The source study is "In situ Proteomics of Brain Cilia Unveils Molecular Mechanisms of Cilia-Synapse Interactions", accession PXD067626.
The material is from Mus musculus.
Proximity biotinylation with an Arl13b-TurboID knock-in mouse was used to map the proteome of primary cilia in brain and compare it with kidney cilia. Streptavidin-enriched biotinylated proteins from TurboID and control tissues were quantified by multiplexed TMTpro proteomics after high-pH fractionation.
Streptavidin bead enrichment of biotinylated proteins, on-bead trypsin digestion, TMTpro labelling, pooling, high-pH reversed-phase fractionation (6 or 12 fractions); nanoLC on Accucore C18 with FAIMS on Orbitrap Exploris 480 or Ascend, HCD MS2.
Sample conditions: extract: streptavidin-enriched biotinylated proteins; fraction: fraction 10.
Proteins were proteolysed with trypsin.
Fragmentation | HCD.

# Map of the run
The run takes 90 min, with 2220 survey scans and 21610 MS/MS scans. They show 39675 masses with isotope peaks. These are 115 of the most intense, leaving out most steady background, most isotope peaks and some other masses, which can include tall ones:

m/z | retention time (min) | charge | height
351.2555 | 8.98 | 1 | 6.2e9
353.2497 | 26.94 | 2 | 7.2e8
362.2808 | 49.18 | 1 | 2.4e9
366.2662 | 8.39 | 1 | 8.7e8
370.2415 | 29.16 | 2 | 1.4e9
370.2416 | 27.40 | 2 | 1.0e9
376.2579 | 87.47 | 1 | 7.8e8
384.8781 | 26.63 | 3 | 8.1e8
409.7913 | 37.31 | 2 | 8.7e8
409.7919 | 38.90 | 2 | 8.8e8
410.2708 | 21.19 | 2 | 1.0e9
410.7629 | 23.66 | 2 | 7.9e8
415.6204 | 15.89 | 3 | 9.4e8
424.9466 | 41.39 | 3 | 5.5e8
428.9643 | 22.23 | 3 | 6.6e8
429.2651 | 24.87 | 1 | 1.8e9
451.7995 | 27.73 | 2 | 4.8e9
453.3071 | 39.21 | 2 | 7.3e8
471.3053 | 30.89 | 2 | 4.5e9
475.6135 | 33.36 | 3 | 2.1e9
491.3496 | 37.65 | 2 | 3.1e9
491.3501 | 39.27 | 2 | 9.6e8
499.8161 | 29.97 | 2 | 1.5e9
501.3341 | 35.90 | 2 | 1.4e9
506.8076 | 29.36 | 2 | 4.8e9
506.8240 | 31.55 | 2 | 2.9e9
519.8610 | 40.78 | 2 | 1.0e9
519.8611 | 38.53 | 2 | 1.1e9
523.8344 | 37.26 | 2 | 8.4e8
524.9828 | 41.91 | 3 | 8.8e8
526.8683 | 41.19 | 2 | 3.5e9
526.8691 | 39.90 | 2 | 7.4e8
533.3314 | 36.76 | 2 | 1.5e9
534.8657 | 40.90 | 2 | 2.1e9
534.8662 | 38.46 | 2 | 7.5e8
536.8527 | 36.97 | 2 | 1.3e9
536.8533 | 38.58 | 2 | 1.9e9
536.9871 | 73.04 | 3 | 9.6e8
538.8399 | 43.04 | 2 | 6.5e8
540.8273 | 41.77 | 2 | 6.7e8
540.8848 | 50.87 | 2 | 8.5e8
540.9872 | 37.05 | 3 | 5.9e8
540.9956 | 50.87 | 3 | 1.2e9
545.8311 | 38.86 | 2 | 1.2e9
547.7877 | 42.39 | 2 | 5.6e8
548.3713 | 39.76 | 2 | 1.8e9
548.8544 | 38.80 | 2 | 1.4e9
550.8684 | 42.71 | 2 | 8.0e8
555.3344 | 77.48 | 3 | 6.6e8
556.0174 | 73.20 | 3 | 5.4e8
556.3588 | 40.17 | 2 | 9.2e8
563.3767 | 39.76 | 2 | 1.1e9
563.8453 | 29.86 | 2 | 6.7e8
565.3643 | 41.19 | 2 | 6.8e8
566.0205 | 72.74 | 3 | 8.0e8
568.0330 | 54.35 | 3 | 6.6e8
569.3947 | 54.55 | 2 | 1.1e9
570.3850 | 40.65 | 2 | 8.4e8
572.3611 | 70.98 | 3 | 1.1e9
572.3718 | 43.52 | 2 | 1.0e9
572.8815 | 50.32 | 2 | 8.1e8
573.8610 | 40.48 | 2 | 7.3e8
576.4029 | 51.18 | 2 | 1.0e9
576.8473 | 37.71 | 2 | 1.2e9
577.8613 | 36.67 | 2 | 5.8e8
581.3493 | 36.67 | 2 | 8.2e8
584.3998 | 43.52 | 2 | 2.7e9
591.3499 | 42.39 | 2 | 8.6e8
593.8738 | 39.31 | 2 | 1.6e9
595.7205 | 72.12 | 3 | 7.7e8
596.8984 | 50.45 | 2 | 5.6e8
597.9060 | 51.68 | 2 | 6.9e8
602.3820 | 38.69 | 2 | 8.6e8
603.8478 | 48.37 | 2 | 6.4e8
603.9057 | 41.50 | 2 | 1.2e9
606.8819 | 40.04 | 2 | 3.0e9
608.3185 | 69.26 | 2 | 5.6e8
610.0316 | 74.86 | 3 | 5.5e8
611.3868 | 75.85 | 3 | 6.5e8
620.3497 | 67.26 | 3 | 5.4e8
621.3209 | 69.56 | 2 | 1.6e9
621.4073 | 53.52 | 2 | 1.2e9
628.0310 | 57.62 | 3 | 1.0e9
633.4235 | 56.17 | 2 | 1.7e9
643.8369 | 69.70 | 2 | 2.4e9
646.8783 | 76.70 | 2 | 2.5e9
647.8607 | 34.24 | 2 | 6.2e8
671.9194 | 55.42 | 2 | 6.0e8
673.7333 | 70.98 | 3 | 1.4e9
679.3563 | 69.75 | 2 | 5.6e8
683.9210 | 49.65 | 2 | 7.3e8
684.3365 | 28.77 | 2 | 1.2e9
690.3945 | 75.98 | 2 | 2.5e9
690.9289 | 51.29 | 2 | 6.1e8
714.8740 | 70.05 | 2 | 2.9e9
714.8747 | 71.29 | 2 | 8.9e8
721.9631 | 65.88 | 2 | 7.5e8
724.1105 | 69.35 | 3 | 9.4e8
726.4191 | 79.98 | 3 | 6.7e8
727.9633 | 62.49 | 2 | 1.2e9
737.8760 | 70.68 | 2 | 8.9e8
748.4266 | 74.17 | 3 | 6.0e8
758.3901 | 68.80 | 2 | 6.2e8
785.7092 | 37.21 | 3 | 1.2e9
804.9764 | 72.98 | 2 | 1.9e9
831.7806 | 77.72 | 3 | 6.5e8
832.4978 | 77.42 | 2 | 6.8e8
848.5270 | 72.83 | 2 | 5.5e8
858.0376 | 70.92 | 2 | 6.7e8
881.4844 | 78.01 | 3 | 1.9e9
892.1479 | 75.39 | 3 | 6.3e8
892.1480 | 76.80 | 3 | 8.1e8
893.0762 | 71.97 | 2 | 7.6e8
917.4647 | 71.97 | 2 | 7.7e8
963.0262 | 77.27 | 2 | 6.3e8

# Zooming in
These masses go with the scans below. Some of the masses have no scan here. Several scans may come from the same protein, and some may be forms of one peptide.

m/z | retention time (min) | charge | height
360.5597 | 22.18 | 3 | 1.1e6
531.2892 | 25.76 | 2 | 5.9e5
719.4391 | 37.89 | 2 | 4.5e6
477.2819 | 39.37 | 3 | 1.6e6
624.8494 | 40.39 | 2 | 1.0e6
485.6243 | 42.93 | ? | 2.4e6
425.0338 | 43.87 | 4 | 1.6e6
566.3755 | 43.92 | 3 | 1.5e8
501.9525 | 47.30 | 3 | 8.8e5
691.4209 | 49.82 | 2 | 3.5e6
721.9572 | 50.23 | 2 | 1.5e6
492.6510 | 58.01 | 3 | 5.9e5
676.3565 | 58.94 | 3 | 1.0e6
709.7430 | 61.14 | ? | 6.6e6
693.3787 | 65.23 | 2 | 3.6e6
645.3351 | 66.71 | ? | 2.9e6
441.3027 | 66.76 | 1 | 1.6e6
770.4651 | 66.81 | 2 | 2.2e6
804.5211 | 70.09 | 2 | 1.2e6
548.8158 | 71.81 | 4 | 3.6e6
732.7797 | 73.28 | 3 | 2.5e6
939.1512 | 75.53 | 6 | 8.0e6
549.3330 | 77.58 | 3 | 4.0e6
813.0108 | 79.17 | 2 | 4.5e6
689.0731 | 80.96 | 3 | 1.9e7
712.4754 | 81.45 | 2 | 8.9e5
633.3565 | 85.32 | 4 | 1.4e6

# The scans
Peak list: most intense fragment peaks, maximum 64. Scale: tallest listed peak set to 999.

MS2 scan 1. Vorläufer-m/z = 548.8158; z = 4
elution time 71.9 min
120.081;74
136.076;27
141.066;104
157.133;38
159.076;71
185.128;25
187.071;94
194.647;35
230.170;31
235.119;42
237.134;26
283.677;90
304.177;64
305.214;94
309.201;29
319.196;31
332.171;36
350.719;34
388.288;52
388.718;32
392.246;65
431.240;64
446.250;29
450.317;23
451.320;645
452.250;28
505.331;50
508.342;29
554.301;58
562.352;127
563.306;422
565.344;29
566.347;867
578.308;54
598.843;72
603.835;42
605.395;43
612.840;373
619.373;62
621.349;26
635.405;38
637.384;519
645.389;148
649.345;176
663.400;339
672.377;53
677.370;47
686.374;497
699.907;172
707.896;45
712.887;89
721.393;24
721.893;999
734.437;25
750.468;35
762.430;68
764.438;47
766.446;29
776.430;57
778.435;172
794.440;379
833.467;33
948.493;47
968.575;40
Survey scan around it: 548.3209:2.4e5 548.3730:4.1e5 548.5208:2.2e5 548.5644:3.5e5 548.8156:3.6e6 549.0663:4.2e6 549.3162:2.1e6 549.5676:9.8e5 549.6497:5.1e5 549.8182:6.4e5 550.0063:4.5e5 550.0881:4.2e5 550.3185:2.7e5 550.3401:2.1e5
Ions assigned: 451.320: y1 +K(+304.21) | 566.347: y2 +D | 283.677: y2++ | 637.384: y3 +A | 319.196: y3++ | 750.468: y4 +I | 968.575: y6 +FA | 699.907: y10++ | 392.246: b1 +(+304.21)-S | 505.331: b2 +L | 562.352: b3 +G | 663.400: b4 +T | 794.440: b5 +M | 563.306: b8++ +PPH | 612.840: b9++ +V | 686.374: b10++ +F | 721.893: b11++ +A | 778.435: b12++ +I | 619.373: y3-H2O | 645.389: b4-H2O | 776.430: b5-H2O | 554.301: b8-H2O++ | 603.835: b9-H2O++ | 677.370: b10-H2O++ | 712.887: b11-H2O++ | 635.405: a4 | 766.446: a5 | 141.066: internal-GT-H2O | 157.133: internal-AI-CO | 159.076: internal-GT | 185.128: internal-AI | 187.071: internal-AD | 235.119: internal-PH | 237.134: internal-HV | 332.171: internal-PPH | 431.240: internal-PPHV | 578.308: internal-PPHVF | 649.345: internal-PPHVFA | 120.081: Imm-F | 305.214: intact tag
Candidates:
1) (+304.21)-SLGTMPPHVFAIADK(+304.21) - high

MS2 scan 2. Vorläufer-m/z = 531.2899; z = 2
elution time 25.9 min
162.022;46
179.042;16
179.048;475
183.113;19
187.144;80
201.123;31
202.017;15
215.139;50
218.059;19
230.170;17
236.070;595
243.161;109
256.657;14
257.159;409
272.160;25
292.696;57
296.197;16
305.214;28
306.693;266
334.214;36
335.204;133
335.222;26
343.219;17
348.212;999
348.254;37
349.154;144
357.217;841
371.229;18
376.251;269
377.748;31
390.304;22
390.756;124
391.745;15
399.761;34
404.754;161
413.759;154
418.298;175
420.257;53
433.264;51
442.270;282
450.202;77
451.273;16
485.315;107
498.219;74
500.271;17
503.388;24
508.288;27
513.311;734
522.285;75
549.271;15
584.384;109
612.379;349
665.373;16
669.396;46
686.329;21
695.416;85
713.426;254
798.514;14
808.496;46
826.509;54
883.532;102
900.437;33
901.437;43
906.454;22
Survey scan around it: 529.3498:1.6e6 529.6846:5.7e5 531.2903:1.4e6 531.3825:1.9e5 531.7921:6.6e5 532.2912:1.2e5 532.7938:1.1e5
Ions assigned: 179.048: y1 +C(+57.02) | 236.070: y2 +G | 349.154: y3 +L | 450.202: y4 +T | 549.271: y5 +V | 686.329: y6 +H | 376.251: b1 +(+304.21)-A | 513.311: b2 +H | 612.379: b3 +V | 713.426: b4 +T | 357.217: b4++ | 826.509: b5 +L | 413.759: b5++ | 883.532: b6 +G | 442.270: b6++ | 218.059: y2-H2O | 695.416: b4-H2O | 348.212: b4-H2O++ | 808.496: b5-H2O | 404.754: b5-H2O++ | 433.264: b6-H2O++ | 348.254: a1 | 485.315: a2 | 584.384: a3 | 798.514: a5 | 522.285: prec-H2O++ | 183.113: internal-VT-H2O | 187.144: internal-TL-CO | 201.123: internal-VT | 215.139: internal-TL | 272.160: internal-TLG | 371.229: internal-VTLG | 305.214: intact tag
Candidates:
1) (+304.21)-AHVTLGC(+57.02) - high

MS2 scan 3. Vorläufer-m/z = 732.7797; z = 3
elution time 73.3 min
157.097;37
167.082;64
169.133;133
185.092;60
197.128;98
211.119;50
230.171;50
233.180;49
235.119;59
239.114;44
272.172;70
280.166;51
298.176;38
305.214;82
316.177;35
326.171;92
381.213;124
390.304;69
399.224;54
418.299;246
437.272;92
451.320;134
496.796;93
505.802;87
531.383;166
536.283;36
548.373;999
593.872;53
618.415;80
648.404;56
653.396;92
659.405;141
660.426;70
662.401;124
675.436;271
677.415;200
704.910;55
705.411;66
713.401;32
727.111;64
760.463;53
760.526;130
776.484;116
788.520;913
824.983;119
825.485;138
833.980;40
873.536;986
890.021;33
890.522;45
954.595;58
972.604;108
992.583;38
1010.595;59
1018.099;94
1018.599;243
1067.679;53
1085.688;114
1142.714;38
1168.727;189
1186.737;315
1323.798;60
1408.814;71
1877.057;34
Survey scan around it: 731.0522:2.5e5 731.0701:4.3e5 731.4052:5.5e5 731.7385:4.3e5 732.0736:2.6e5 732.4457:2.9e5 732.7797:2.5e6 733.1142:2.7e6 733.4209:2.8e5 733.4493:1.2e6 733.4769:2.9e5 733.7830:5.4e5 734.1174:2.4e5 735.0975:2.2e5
Ions assigned: 451.320: y1 +K(+304.21) | 548.373: y2 +P | 677.415: y3 +E | 776.484: y4 +V | 873.536: y5 +P | 437.272: y5++ | 1010.595: y6 +H | 505.802: y6++ | 1408.814: y10 | 704.910: y10++ | 890.021: y14++ | 418.299: b1 +(+304.21)-L | 531.383: b2 +I | 618.415: b3 +S | 675.436: b4 +G | 788.520: b5 +L | 972.604: b7 +PS | 1085.688: b8 +L | 1186.737: b9 +T | 1323.798: b10 +H | 662.401: b10++ | 760.463: b12++ +PV | 824.983: b13++ +E | 659.405: y3-H2O | 992.583: y6-H2O | 496.796: y6-H2O++ | 954.595: b7-H2O | 1067.679: b8-H2O | 1168.727: b9-H2O | 653.396: b10-H2O++ | 390.304: a1 | 760.526: a5 | 727.111: prec-NH3+++ | 157.097: internal-PS-CO | 167.082: internal-PS-H2O | 169.133: internal-PV-CO | 185.092: internal-PS | 197.128: internal-PV | 211.119: internal-TH-CO | 235.119: internal-HP | 239.114: internal-TH | 280.166: internal-LPS-H2O | 298.176: internal-LPS | 326.171: internal-PVE | 399.224: internal-PSLT | 536.283: internal-PSLTH | 305.214: intact tag | 705.411: y10++ 13C | 825.485: b13++ 13C | 890.522: y14++ 13C
Candidates:
1) (+304.21)-LISGLPSLTHPVEPK(+304.21) - high

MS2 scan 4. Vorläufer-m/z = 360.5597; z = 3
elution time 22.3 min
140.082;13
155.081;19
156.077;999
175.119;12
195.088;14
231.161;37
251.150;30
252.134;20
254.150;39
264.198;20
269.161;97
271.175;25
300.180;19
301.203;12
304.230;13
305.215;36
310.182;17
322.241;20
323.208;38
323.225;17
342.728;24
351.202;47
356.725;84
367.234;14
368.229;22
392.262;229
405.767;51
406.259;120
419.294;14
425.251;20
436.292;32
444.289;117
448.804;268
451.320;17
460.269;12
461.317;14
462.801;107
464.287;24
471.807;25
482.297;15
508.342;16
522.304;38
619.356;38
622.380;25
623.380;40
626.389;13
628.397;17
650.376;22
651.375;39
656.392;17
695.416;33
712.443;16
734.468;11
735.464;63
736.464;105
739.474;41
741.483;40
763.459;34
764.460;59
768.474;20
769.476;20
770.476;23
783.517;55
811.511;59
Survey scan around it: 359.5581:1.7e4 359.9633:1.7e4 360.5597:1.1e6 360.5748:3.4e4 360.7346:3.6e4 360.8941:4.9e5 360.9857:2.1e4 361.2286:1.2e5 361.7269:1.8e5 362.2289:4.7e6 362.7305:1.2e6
Ions assigned: 156.077: y1 +H | 269.161: y2 +L | 368.229: y3 +V | 425.251: y4 +G | 522.304: y5 +P | 619.356: y6 +P | 310.182: y6++ | 461.317: b1 +(+304.21)-R | 231.161: b1++ | 712.443: b4 +PPG | 356.725: b4++ | 811.511: b5 +V | 406.259: b5++ | 462.801: b6++ +L | 251.150: y2-H2O | 271.175: b2-NH3++ | 695.416: b4-NH3 | 783.517: a5 | 155.081: internal-PG | 252.134: internal-PPG | 254.150: internal-PGV | 351.202: internal-PPGV | 367.234: internal-PGVL | 464.287: internal-PPGVL | 305.215: intact tag
Candidates:
1) (+304.21)-RPPGVLH - high

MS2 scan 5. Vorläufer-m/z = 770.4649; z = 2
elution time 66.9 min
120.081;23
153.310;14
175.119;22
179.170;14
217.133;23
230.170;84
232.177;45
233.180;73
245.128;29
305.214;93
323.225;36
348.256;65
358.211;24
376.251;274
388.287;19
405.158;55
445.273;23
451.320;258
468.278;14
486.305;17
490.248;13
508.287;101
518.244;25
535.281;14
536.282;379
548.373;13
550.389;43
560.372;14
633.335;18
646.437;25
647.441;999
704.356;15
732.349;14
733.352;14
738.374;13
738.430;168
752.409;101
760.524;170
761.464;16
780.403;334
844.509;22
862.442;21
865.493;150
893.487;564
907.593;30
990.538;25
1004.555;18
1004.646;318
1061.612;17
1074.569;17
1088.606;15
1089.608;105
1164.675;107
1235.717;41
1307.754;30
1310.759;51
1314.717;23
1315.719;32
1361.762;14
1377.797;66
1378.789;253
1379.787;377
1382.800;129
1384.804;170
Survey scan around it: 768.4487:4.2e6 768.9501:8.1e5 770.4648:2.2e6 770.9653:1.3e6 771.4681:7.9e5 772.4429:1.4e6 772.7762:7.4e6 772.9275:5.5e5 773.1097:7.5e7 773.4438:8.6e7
Ions assigned: 451.320: y1 +K(+304.21) | 550.389: y2 +V | 647.441: y3 +P | 760.524: y4 +L | 907.593: y5 +F | 1004.646: y6 +P | 1164.675: y7 +C(+57.02) | 376.251: b1 +(+304.21)-A | 536.282: b2 +C(+57.02) | 633.335: b3 +P | 780.403: b4 +F | 893.487: b5 +L | 990.538: b6 +P | 1089.608: b7 +V | 348.256: a1 | 508.287: a2 | 752.409: a4 | 865.493: a5 | 1061.612: a7 | 761.464: prec-H2O++ | 217.133: internal-PF-CO | 245.128: internal-PF | 358.211: internal-PFL | 405.158: internal-C(+57.02)PF | 518.244: internal-C(+57.02)PFL | 120.081: Imm-F | 305.214: intact tag
Candidates:
1) (+304.21)-AC(+57.02)PFLPVK(+304.21) - high

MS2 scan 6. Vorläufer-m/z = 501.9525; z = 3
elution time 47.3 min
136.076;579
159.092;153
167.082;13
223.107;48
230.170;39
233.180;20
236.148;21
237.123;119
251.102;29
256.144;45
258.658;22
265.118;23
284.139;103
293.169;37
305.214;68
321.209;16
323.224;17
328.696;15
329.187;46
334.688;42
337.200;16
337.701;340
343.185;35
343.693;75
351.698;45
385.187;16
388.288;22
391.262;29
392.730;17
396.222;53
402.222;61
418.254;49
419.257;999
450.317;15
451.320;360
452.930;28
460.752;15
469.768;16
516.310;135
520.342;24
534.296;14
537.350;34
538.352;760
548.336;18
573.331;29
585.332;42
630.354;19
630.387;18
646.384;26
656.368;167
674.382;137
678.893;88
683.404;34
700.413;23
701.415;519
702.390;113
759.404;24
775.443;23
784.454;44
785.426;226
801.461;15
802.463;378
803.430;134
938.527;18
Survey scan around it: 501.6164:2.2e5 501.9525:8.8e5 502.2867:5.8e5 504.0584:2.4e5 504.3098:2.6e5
Ions assigned: 451.320: y1 +K(+304.21) | 538.352: y2 +S | 701.415: y3 +Y | 802.463: y4 +T | 419.257: b1 +(+304.21)-N | 516.310: b2 +P | 702.390: b3 +W | 803.430: b4 +T | 520.342: y2-H2O | 683.404: y3-H2O | 784.454: y4-H2O | 392.730: y4-H2O++ | 534.296: y6-H2O++ | 785.426: b4-H2O | 391.262: a1 | 775.443: a4 | 223.107: internal-YS-CO | 237.123: internal-TY-CO | 251.102: internal-YS | 256.144: internal-PW-CO | 265.118: internal-TY | 284.139: internal-PW | 385.187: internal-PWT | 136.076: Imm-Y | 159.092: Imm-W | 305.214: intact tag
Candidates:
1) (+304.21)-NPWTYSK(+304.21) - high

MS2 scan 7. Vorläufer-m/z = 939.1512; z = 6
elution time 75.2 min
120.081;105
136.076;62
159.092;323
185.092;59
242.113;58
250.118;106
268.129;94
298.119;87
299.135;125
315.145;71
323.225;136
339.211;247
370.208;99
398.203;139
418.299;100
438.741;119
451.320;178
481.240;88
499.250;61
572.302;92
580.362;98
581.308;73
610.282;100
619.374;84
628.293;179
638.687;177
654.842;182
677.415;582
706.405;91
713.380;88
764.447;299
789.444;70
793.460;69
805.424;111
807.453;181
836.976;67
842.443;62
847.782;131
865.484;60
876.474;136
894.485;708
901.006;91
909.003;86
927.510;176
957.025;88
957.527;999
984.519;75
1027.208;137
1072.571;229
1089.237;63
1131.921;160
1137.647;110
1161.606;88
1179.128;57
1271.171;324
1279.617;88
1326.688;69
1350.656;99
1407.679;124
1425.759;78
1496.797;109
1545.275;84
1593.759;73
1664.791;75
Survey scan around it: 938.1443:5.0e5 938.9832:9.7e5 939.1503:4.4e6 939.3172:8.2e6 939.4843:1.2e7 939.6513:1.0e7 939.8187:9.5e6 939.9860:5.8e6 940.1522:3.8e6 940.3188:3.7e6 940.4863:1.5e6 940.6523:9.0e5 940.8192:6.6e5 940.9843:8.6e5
Ions assigned: -
Candidates: none found

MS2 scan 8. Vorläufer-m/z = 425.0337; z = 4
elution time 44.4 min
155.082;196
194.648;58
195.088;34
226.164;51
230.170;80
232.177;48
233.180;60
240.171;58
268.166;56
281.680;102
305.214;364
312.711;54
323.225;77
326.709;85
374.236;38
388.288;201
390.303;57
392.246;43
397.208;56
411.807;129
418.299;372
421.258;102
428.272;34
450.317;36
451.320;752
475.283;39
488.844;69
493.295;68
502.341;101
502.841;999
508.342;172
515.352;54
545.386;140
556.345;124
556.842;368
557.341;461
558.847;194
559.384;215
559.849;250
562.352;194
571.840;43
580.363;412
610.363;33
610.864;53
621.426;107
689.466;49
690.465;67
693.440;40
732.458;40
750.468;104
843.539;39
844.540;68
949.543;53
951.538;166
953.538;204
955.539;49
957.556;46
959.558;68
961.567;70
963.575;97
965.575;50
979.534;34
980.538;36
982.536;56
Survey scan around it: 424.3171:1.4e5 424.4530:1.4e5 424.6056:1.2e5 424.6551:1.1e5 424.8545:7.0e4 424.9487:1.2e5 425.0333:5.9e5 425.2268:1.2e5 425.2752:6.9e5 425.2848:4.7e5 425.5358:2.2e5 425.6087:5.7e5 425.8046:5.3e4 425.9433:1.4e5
Ions assigned: 451.320: y1 +K(+304.21) | 226.164: y1++ | 580.363: y2 +E | 693.440: y3 +L | 750.468: y4 +G | 418.299: b1 +(+304.21)-L | 502.841: b4++ +K(+304.21)PG | 559.384: b5++ +L | 562.352: y2-H2O | 281.680: y2-H2O++ | 732.458: y4-H2O | 390.303: a1 | 268.166: internal-PGL | 397.208: internal-PGLE | 305.214: intact tag
Candidates:
1) (+304.21)-LK(+304.21)PGLEK(+304.21) - fairly high

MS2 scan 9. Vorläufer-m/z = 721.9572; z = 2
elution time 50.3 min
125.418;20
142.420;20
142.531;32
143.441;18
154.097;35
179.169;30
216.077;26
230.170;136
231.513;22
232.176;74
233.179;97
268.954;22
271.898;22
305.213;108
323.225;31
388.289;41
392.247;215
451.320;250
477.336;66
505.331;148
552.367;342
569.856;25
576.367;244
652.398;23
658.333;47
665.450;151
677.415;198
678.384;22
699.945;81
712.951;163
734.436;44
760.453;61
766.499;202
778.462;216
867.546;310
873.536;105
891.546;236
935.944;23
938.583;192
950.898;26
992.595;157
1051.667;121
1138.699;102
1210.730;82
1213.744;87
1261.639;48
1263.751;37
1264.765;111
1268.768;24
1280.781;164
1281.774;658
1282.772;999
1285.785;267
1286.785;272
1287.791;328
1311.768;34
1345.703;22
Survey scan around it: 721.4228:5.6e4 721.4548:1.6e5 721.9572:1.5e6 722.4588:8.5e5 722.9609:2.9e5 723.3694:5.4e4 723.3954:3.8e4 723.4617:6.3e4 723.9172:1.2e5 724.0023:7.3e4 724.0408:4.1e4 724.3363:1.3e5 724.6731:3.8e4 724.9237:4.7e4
Ions assigned: 451.320: y1 +K(+304.21) | 552.367: y2 +T | 665.450: y3 +L | 766.499: y4 +T | 867.546: y5 +T | 938.583: y6 +A | 1051.667: y7 +L | 392.247: b1 +(+304.21)-S | 505.331: b2 +L | 576.367: b3 +A | 677.415: b4 +T | 778.462: b5 +T | 891.546: b6 +L | 992.595: b7 +T | 760.453: b5-H2O | 873.536: b6-H2O | 477.336: a2 | 712.951: prec-H2O++ | 305.213: intact tag
Candidates:
1) (+304.21)-SLATTLTK(+304.21) - high

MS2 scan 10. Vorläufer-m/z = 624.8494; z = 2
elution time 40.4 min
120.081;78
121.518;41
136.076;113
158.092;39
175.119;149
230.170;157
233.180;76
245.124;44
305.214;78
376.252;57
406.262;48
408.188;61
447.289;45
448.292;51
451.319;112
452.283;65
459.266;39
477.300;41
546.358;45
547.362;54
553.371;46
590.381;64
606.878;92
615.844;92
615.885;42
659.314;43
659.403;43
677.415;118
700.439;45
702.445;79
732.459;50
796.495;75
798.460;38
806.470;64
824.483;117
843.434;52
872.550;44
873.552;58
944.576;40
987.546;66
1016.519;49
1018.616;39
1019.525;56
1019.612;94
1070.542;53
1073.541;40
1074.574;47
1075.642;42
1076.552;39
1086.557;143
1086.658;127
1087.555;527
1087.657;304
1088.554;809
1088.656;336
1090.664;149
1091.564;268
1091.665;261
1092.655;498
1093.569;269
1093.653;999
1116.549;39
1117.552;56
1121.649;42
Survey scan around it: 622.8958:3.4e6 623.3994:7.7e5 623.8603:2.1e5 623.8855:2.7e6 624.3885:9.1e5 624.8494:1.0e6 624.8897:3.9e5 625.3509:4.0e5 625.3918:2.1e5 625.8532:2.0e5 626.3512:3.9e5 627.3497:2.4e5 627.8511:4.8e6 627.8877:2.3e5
Ions assigned: 175.119: y1 +R | 659.314: y5 | 843.434: y7 +AI | 406.262: b1 +(+304.21)-T | 477.300: b2 +A | 590.381: b3 +I | 677.415: b4 +S | 824.483: b5 +F | 987.546: b6 +Y | 1074.574: b7 +S | 158.092: y1-NH3 | 245.124: y2-NH3 | 408.188: y3-NH3 | 659.403: b4-H2O | 806.470: b5-H2O | 615.844: prec-H2O++ | 120.081: Imm-F | 136.076: Imm-Y | 305.214: intact tag
Candidates:
1) (+304.21)-TAISFYSR - high

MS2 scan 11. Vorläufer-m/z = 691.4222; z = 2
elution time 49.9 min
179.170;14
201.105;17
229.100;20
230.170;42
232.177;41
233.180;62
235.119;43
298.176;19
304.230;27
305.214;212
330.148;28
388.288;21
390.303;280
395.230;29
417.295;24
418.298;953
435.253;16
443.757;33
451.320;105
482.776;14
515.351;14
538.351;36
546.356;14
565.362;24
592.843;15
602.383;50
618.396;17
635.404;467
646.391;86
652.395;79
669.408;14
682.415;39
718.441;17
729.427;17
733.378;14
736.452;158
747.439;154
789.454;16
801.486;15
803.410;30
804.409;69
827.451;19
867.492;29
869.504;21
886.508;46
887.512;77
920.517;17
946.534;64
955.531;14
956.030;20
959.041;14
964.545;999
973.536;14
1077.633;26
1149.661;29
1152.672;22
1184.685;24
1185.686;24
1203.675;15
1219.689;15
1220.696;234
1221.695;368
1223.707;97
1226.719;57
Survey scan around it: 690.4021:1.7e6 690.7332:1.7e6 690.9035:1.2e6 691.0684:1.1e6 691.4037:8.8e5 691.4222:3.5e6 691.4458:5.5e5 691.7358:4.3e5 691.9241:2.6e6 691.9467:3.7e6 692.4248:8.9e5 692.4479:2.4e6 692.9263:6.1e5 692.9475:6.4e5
Ions assigned: 451.320: y1 +K(+304.21) | 538.351: y2 +S | 635.404: y3 +P | 736.452: y4 +T | 867.492: y5 +M | 964.545: y6 +P | 482.776: y6++ | 418.298: b1 +(+304.21)-L | 515.351: b2 +P | 646.391: b3 +M | 747.439: b4 +T | 718.441: y4-H2O | 946.534: y6-H2O | 729.427: b4-H2O | 390.303: a1 | 618.396: a3 | 682.415: prec-H2O++ | 201.105: internal-PM-CO | 229.100: internal-PM | 330.148: internal-PMT | 305.214: intact tag
Candidates:
1) (+304.21)-LPMTPSK(+304.21) - high

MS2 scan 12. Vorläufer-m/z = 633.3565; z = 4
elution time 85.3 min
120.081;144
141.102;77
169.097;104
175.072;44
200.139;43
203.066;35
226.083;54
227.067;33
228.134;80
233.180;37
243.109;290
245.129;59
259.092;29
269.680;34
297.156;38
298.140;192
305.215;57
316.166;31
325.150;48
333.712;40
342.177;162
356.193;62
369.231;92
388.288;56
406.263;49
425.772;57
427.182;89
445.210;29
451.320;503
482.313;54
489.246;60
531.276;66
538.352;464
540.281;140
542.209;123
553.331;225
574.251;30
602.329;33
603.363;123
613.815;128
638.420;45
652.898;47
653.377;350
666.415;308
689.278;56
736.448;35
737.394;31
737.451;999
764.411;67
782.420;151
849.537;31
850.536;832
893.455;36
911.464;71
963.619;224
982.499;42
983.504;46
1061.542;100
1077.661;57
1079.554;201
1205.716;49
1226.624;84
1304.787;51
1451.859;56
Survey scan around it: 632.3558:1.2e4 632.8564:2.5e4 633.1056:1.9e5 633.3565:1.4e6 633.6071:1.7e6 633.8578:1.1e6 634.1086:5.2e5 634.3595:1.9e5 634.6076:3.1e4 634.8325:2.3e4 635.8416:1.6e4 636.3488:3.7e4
Ions assigned: 451.320: y1 +K(+304.21) | 538.352: y2 +S | 269.680: y2++ | 653.377: y3 +D | 782.420: y4 +E | 911.464: y5 +E | 982.499: y6 +A | 1079.554: y7 +P | 540.281: y7++ | 1226.624: y8 +F | 613.815: y8++ | 406.263: b1 +(+304.21)-T | 553.331: b2 +F | 666.415: b3 +L | 737.451: b4 +A | 850.536: b5 +L | 963.619: b6 +I | 1077.661: b7 +N | 1205.716: b8 +Q | 1304.787: b9 +V | 1451.859: b10 +F | 764.411: y4-H2O | 893.455: y5-H2O | 1061.542: y7-H2O | 531.276: y7-H2O++ | 638.420: a3 | 141.102: internal-PA-CO | 169.097: internal-PA | 175.072: internal-DS-CO | 200.139: internal-IN-CO | 203.066: internal-DS | 228.134: internal-IN | 243.109: internal-NQ | 245.129: internal-FP | 259.092: internal-EE | 298.140: internal-PAE | 316.166: internal-FPA | 342.177: internal-NQV | 356.193: internal-INQ | 427.182: internal-PAEE | 445.210: internal-FPAE | 489.246: internal-NQVF | 542.209: internal-PAEED | 120.081: Imm-F | 305.215: intact tag | 983.504: y6 13C
Candidates:
1) (+304.21)-TFLALINQVFPAEEDSK(+304.21) - high

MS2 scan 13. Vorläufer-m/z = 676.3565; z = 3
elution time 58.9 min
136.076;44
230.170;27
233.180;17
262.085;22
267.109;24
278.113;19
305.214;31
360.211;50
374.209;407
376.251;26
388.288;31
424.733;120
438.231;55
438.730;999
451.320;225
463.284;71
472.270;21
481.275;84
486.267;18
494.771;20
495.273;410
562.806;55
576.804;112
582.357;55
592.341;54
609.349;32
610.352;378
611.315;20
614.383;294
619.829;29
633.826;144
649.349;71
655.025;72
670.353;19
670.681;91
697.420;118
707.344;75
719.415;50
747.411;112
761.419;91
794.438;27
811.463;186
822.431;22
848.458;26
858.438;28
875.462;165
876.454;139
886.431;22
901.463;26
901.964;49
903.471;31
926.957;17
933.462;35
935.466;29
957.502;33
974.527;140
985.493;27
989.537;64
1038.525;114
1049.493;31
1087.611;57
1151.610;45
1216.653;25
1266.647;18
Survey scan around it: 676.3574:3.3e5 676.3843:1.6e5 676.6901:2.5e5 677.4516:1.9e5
Ions assigned: 451.320: y1 +K(+304.21) | 614.383: y2 +Y | 761.419: y3 +M(+15.99) | 875.462: y4 +N | 438.231: y4++ | 1038.525: y5 +Y | 1151.610: y6 +L | 376.251: b1 +(+304.21)-A | 463.284: b2 +S | 610.352: b3 +F | 747.411: b4 +H | 374.209: b4++ | 876.454: b5 +E | 438.730: b5++ | 989.537: b6 +L | 495.273: b6++ | 576.804: b7++ +Y | 1266.647: b8 +N | 633.826: b8++ | 707.344: b9++ +M(+15.99) | 697.420: y3-CH4SO | 811.463: y4-CH4SO | 974.527: y5-CH4SO | 1087.611: y6-CH4SO | 1216.653: y7-CH4SO | 592.341: b3-H2O | 858.438: b5-H2O | 486.267: b6-H2O++ | 582.357: a3 | 719.415: a4 | 848.458: a5 | 655.025: prec-CH4SO+++ | 670.353: prec-H2O+++ | 670.681: prec-NH3+++ | 262.085: internal-NM(+15.99) | 267.109: internal-HE | 278.113: internal-YN | 136.076: Imm-Y | 305.214: intact tag
Candidates:
1) (+304.21)-ASFHELYNM(+15.99)YK(+304.21) - high

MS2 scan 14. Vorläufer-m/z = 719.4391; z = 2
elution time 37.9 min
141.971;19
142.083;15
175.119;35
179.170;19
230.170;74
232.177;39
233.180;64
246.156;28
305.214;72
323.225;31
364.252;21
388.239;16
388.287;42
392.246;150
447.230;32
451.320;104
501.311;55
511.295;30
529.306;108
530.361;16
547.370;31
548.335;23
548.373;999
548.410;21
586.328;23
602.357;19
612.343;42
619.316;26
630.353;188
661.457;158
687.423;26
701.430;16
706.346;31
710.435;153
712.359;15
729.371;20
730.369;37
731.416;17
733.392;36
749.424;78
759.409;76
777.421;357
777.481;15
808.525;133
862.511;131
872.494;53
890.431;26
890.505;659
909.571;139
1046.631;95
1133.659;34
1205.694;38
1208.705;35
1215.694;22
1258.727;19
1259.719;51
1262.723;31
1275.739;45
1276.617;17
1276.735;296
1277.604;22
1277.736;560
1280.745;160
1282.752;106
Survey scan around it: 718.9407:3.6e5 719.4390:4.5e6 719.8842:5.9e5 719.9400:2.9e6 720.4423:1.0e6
Ions assigned: 451.320: y1 +K(+304.21) | 548.373: y2 +P | 661.457: y3 +L | 808.525: y4 +F | 909.571: y5 +T | 1046.631: y6 +H | 392.246: b1 +(+304.21)-S | 529.306: b2 +H | 630.353: b3 +T | 777.421: b4 +F | 890.505: b5 +L | 530.361: y2-H2O | 511.295: b2-H2O | 612.343: b3-H2O | 759.409: b4-H2O | 872.494: b5-H2O | 364.252: a1 | 501.311: a2 | 602.357: a3 | 749.424: a4 | 862.511: a5 | 710.435: prec-H2O++ | 305.214: intact tag
Candidates:
1) (+304.21)-SHTFLPK(+304.21) - high

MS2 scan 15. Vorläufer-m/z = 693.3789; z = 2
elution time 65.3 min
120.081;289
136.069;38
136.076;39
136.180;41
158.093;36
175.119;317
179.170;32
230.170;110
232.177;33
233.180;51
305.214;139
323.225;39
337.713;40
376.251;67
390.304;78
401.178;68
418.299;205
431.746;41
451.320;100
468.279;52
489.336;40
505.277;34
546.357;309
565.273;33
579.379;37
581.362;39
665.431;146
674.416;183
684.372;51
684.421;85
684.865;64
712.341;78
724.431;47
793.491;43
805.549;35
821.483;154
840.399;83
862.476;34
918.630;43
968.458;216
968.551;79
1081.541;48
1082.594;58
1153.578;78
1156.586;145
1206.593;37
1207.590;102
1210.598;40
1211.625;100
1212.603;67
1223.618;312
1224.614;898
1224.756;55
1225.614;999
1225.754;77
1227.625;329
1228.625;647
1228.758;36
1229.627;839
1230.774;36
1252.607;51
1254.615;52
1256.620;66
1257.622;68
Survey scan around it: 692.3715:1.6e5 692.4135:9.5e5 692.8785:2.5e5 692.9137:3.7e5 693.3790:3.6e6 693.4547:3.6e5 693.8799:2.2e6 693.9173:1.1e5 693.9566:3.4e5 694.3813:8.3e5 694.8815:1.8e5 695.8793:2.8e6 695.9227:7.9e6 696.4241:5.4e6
Ions assigned: 175.119: y1 +R | 565.273: y4 +FNE | 712.341: y5 +F | 840.399: y6 +Q | 968.458: y7 +Q | 418.299: b1 +(+304.21)-L | 546.357: b2 +Q | 674.416: b3 +Q | 821.483: b4 +F | 968.551: b5 +F | 1082.594: b6 +N | 158.093: y1-NH3 | 401.178: y3-NH3 | 390.304: a1 | 793.491: a4 | 684.372: prec-H2O++ | 684.865: prec-NH3++ | 120.081: Imm-F | 305.214: intact tag
Candidates:
1) (+304.21)-LQQFFNER - high

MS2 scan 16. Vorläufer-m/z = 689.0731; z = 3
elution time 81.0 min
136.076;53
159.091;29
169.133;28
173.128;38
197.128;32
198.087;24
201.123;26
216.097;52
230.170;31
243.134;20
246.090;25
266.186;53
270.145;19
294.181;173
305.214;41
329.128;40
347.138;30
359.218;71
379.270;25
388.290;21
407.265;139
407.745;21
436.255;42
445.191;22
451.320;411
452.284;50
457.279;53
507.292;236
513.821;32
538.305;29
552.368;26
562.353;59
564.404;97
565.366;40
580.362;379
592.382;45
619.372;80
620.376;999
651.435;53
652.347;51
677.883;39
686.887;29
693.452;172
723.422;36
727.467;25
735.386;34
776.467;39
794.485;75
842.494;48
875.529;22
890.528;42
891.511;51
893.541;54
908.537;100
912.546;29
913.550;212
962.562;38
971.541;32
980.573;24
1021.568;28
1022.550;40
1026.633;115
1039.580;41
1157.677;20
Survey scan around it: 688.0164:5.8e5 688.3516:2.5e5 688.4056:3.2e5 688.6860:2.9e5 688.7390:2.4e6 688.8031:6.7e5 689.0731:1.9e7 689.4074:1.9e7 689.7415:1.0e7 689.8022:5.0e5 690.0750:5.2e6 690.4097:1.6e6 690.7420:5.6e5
Ions assigned: 451.320: y1 +K(+304.21) | 580.362: y2 +E | 693.452: y3 +L | 908.537: y5 +NT | 1039.580: y6 +M | 723.422: y10++ | 436.255: b1 +(+304.21)-M | 507.292: b2 +A | 620.376: b3 +I | 913.550: b6 +PPV | 1026.633: b7 +I | 1157.677: b8 +M | 562.353: y2-H2O | 890.528: y5-H2O | 891.511: y5-NH3 | 1021.568: y6-H2O | 1022.550: y6-NH3 | 592.382: a3 | 169.133: internal-PV-CO | 197.128: internal-PV | 198.087: internal-NT-H2O | 216.097: internal-NT | 243.134: internal-LE | 246.090: internal-MN | 294.181: internal-PPV | 329.128: internal-MNT-H2O | 347.138: internal-MNT | 407.265: internal-IPPV | 538.305: internal-PPVIM | 652.347: internal-PPVIMN | 305.214: intact tag
Candidates:
1) (+304.21)-MAIPPVIMNTLEK(+304.21) - high

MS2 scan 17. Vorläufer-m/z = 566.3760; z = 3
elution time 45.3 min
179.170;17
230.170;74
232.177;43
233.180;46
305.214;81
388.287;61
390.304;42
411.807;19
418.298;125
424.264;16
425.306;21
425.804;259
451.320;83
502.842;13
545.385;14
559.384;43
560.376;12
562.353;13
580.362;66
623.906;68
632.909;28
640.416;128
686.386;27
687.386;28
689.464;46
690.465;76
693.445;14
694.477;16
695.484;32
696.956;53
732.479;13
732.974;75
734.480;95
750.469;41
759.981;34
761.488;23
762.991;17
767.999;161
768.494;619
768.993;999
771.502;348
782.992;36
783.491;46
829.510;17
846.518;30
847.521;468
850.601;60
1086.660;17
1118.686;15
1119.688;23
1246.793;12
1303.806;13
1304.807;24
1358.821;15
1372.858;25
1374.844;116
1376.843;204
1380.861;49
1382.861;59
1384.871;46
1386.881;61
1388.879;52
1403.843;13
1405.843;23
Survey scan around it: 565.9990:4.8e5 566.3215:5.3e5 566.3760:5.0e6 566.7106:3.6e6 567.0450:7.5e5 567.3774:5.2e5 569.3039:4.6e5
The same neutral mass as scan 8, in a different charge state. Recurring here: that scan's b1, b4++, b5++, y1, y2, y3 and y4.
Ions assigned: 451.320: y1 +K(+304.21) | 580.362: y2 +E | 693.445: y3 +L | 750.469: y4 +G | 847.521: y5 +P | 424.264: y5++ | 640.416: y6++ +K(+304.21) | 418.298: b1 +(+304.21)-L | 850.601: b2 +K(+304.21) | 425.804: b2++ | 502.842: b4++ +PG | 559.384: b5++ +L | 1246.793: b6 +E | 623.906: b6++ | 562.353: y2-H2O | 829.510: y5-H2O | 390.304: a1 | 560.376: prec-H2O+++ | 305.214: intact tag
Candidates:
1) (+304.21)-LK(+304.21)PGLEK(+304.21) - high

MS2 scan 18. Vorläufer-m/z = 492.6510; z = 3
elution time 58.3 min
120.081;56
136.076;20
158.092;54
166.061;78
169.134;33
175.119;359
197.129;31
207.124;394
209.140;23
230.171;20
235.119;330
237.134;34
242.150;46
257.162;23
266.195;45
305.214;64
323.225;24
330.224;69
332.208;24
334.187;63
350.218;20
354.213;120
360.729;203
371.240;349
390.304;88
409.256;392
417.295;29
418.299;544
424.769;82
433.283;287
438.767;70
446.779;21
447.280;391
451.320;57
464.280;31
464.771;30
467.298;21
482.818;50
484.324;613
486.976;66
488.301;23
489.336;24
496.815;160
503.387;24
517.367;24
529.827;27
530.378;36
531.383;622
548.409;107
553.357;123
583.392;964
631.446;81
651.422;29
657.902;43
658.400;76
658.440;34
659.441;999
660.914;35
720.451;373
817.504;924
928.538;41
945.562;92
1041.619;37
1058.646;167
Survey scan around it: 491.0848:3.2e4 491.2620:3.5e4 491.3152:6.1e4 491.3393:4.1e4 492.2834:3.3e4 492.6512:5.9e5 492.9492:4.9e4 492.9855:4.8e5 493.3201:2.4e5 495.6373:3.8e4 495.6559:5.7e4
Ions assigned: 175.119: y1 +R | 371.240: y3 +PV | 484.324: y4 +I | 583.392: y5 +V | 720.451: y6 +H | 360.729: y6++ | 817.504: y7 +P | 409.256: y7++ | 945.562: y8 +Q | 1058.646: y9 +L | 529.827: y9++ | 418.299: b1 +(+304.21)-I | 531.383: b2 +L | 659.441: b3 +Q | 447.280: b5++ +PH | 496.815: b6++ +V | 553.357: b7++ +I | 651.422: b9++ +PV | 158.092: y1-NH3 | 257.162: y2-NH3 | 354.213: y3-NH3 | 467.298: y4-NH3 | 928.538: y8-NH3 | 464.771: y8-NH3++ | 1041.619: y9-NH3 | 438.767: b5-NH3++ | 488.301: b6-NH3++ | 390.304: a1 | 503.387: a2 | 631.446: a3 | 486.976: prec-NH3+++ | 169.134: internal-PV-CO | 197.129: internal-PV | 207.124: internal-PH-CO | 209.140: internal-HV-CO | 235.119: internal-PH | 237.134: internal-HV | 242.150: internal-LQ | 334.187: internal-PHV | 350.218: internal-HVI | 305.214: intact tag
Candidates:
1) (+304.21)-ILQPHVIPVR - high

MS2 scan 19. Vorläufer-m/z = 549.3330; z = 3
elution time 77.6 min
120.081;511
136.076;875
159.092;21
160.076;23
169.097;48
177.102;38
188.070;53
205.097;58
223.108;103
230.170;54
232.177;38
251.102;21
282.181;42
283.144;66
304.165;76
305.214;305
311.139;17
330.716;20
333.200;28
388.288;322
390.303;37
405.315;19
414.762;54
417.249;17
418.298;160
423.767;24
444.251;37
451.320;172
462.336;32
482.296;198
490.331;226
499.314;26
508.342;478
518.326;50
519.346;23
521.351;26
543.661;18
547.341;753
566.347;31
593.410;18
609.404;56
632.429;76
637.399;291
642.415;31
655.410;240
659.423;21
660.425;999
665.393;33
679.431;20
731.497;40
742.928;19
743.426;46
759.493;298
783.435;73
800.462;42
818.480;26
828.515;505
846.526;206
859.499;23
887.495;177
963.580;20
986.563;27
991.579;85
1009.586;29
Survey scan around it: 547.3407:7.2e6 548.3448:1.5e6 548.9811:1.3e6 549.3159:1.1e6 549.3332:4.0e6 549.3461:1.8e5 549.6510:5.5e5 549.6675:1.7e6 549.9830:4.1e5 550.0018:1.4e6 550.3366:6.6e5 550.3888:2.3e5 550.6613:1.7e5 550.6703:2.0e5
Ions assigned: -
Candidates: unidentified

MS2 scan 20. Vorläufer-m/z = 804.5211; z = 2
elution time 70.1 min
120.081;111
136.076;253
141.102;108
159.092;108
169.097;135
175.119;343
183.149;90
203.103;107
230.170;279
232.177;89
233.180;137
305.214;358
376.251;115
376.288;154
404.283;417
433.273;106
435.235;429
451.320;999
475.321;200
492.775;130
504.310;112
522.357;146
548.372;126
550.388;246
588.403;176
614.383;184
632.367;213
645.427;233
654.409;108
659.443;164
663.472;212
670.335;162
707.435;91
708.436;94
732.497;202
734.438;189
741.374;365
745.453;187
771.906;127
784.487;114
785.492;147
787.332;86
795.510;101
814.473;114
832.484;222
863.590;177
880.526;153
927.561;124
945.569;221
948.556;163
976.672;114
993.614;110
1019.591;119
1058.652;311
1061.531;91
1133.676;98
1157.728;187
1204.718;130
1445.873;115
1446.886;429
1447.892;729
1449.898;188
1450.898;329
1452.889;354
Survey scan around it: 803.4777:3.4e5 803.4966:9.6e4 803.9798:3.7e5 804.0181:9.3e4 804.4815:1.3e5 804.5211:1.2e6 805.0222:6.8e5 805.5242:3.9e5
Ions assigned: 451.320: y1 +K(+304.21) | 550.388: y2 +V | 663.472: y3 +L | 863.590: y5 +SI | 976.672: y6 +L | 433.273: b2 +(+304.21)-GA | 504.310: b3 +A | 632.367: b4 +Q | 745.453: b5 +L | 832.484: b6 +S | 945.569: b7 +I | 1058.652: b8 +L | 1157.728: b9 +V | 814.473: b6-H2O | 927.561: b7-H2O | 795.510: prec-H2O++ | 305.214: intact tag
Candidates:
1) (+304.21)-GAAQLSILVK(+304.21) - high

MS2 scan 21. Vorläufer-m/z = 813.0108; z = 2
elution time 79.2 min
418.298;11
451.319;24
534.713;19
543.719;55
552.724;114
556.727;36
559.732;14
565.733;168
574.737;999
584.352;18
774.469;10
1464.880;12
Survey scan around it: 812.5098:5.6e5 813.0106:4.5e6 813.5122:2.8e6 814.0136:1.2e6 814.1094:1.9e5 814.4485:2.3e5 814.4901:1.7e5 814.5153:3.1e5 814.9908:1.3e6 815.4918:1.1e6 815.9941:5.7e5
Ions assigned: 451.319: y1 +K(+304.21) | 418.298: b1 +(+304.21)-L | 774.469: b4 +ENI
Candidates:
1) (+304.21)-LENIISSLK(+304.21) - fairly high

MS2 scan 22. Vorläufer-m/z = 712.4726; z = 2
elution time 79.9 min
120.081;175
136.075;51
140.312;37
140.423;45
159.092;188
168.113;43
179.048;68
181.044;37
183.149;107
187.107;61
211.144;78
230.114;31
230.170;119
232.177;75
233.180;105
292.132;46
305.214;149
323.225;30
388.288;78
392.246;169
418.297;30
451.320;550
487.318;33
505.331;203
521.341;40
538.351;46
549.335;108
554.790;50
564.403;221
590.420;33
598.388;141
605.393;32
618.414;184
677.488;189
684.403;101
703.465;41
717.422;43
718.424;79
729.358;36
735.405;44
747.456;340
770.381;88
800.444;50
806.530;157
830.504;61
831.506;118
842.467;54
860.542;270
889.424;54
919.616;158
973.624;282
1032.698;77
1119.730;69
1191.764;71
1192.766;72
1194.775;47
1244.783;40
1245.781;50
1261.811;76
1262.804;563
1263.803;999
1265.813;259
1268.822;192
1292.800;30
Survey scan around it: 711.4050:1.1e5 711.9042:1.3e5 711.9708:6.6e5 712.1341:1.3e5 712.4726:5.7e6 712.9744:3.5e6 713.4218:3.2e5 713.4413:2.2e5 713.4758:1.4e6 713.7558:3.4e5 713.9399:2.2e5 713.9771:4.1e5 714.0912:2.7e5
Ions assigned: 451.320: y1 +K(+304.21) | 564.403: y2 +L | 677.488: y3 +L | 806.530: y4 +E | 919.616: y5 +L | 1032.698: y6 +L | 392.246: b1 +(+304.21)-S | 505.331: b2 +L | 618.414: b3 +L | 747.456: b4 +E | 860.542: b5 +L | 973.624: b6 +L | 487.318: b2-H2O | 590.420: a3 | 703.465: prec-H2O++ | 305.214: intact tag
Candidates:
1) (+304.21)-SLLELLK(+304.21) - medium

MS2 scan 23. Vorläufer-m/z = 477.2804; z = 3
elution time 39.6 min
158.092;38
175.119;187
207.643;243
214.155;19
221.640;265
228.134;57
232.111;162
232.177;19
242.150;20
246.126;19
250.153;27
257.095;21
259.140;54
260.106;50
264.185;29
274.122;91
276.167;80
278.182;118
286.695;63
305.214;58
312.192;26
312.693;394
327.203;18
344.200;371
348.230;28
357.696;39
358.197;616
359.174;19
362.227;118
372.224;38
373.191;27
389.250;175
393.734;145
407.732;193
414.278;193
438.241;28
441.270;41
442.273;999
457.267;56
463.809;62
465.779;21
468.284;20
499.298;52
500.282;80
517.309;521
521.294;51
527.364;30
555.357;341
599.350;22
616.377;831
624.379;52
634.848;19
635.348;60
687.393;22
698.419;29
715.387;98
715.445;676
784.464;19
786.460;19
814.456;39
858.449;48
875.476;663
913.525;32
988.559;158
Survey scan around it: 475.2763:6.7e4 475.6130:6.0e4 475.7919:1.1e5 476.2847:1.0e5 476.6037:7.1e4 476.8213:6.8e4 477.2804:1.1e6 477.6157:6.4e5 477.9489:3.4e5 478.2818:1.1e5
Ions assigned: 175.119: y1 +R | 276.167: y2 +T | 389.250: y3 +L | 517.309: y4 +Q | 616.377: y5 +V | 715.445: y6 +V | 875.476: y7 +C(+57.02) | 438.241: y7++ | 988.559: y8 +L | 442.273: b1 +(+304.21)-H | 221.640: b1++ | 555.357: b2 +L | 278.182: b2++ | 715.387: b3 +C(+57.02) | 358.197: b3++ | 814.456: b4 +V | 407.732: b4++ | 913.525: b5 +V | 457.267: b5++ | 521.294: b6++ +Q | 158.092: y1-NH3 | 259.140: y2-NH3 | 372.224: y3-NH3 | 499.298: y4-H2O | 500.282: y4-NH3 | 250.153: y4-H2O++ | 599.350: y5-NH3 | 698.419: y6-NH3 | 858.449: y7-NH3 | 414.278: a1 | 527.364: a2 | 687.393: a3 | 786.460: a4 | 214.155: internal-QL-CO | 228.134: internal-VQ | 232.111: internal-C(+57.02)V-CO | 242.150: internal-QL | 246.126: internal-LC(+57.02)-CO | 260.106: internal-C(+57.02)V | 274.122: internal-LC(+57.02) | 327.203: internal-VVQ | 359.174: internal-C(+57.02)VV | 373.191: internal-LC(+57.02)V | 305.214: intact tag
Candidates:
1) (+304.21)-HLC(+57.02)VVQLTR - high

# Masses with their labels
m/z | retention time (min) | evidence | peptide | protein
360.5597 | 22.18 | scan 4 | (+304.21)-RPPGVLH | Cnp
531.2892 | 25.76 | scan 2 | (+304.21)-AHVTLGC(+57.02) | Cnp
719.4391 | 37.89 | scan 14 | (+304.21)-SHTFLPK(+304.21) | Cnp
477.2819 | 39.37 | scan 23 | (+304.21)-HLC(+57.02)VVQLTR | Naa25
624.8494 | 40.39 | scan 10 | (+304.21)-TAISFYSR | Vps13a
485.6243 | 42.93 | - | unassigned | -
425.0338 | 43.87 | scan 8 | (+304.21)-LK(+304.21)PGLEK(+304.21) | Cnp
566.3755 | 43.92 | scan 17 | (+304.21)-LK(+304.21)PGLEK(+304.21) | Cnp
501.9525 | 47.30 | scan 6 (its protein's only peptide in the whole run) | (+304.21)-NPWTYSK(+304.21) | Qrsl1 (rests on one peptide)
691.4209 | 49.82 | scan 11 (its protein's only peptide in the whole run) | (+304.21)-LPMTPSK(+304.21) | Rpap1 (rests on one peptide)
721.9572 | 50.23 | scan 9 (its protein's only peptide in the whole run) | (+304.21)-SLATTLTK(+304.21) | Copb1 (rests on one peptide)
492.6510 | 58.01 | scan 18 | (+304.21)-ILQPHVIPVR | Vps13a
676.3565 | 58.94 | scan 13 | (+304.21)-ASFHELYNM(+15.99)YK(+304.21) | Myo6
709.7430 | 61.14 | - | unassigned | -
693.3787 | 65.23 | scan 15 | (+304.21)-LQQFFNER | Myo6
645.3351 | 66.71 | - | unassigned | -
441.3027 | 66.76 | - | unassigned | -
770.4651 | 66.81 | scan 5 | (+304.21)-AC(+57.02)PFLPVK(+304.21) | Vps13a
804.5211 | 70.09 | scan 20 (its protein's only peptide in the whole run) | (+304.21)-GAAQLSILVK(+304.21) | Tubgcp4 (rests on one peptide)
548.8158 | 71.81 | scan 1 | (+304.21)-SLGTMPPHVFAIADK(+304.21) | Myo6
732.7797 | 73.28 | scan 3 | (+304.21)-LISGLPSLTHPVEPK(+304.21) | Naa25
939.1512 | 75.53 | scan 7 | unassigned | -
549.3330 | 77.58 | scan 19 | unassigned | -
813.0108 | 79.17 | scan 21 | (+304.21)-LENIISSLK(+304.21) | Vps13a
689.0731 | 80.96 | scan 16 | (+304.21)-MAIPPVIMNTLEK(+304.21) | Sfxn3
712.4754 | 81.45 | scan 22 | (+304.21)-SLLELLK(+304.21) (uncertain) | Naa25 (or a close relative), if the peptide is right
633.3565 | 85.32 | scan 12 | (+304.21)-TFLALINQVFPAEEDSK(+304.21) | Myo6

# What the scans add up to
- Scans 1, 12, 13 and 15: 4 peptides of Unconventional myosin-VI (Myo6, Q64331). These scans cover residues 40-56, 119-133, 480-487 and 709-719 of its 1262 residues.
- Scans 2, 4, 8, 14 and 17: 4 peptides of 2',3'-cyclic-nucleotide 3'-phosphodiesterase (Cnp, P16330). These scans cover residues 9-15, 176-182, 244-250 and 328-334 of its 420 residues.
- Scans 3 and 23: 2 peptides of N-alpha-acetyltransferase 25, NatB auxiliary subunit (Naa25, Q8BWZ3). These scans cover residues 414-422 and 696-710 of its 972 residues. Scan 22 may belong here too.
- Scans 5, 10, 18 and 21: 4 peptides of Intermembrane lipid transfer protein VPS13A (Vps13a, Q5H8C4). These scans cover residues 1426-1434, 1600-1607, 1824-1831 and 2606-2615 of its 3166 residues.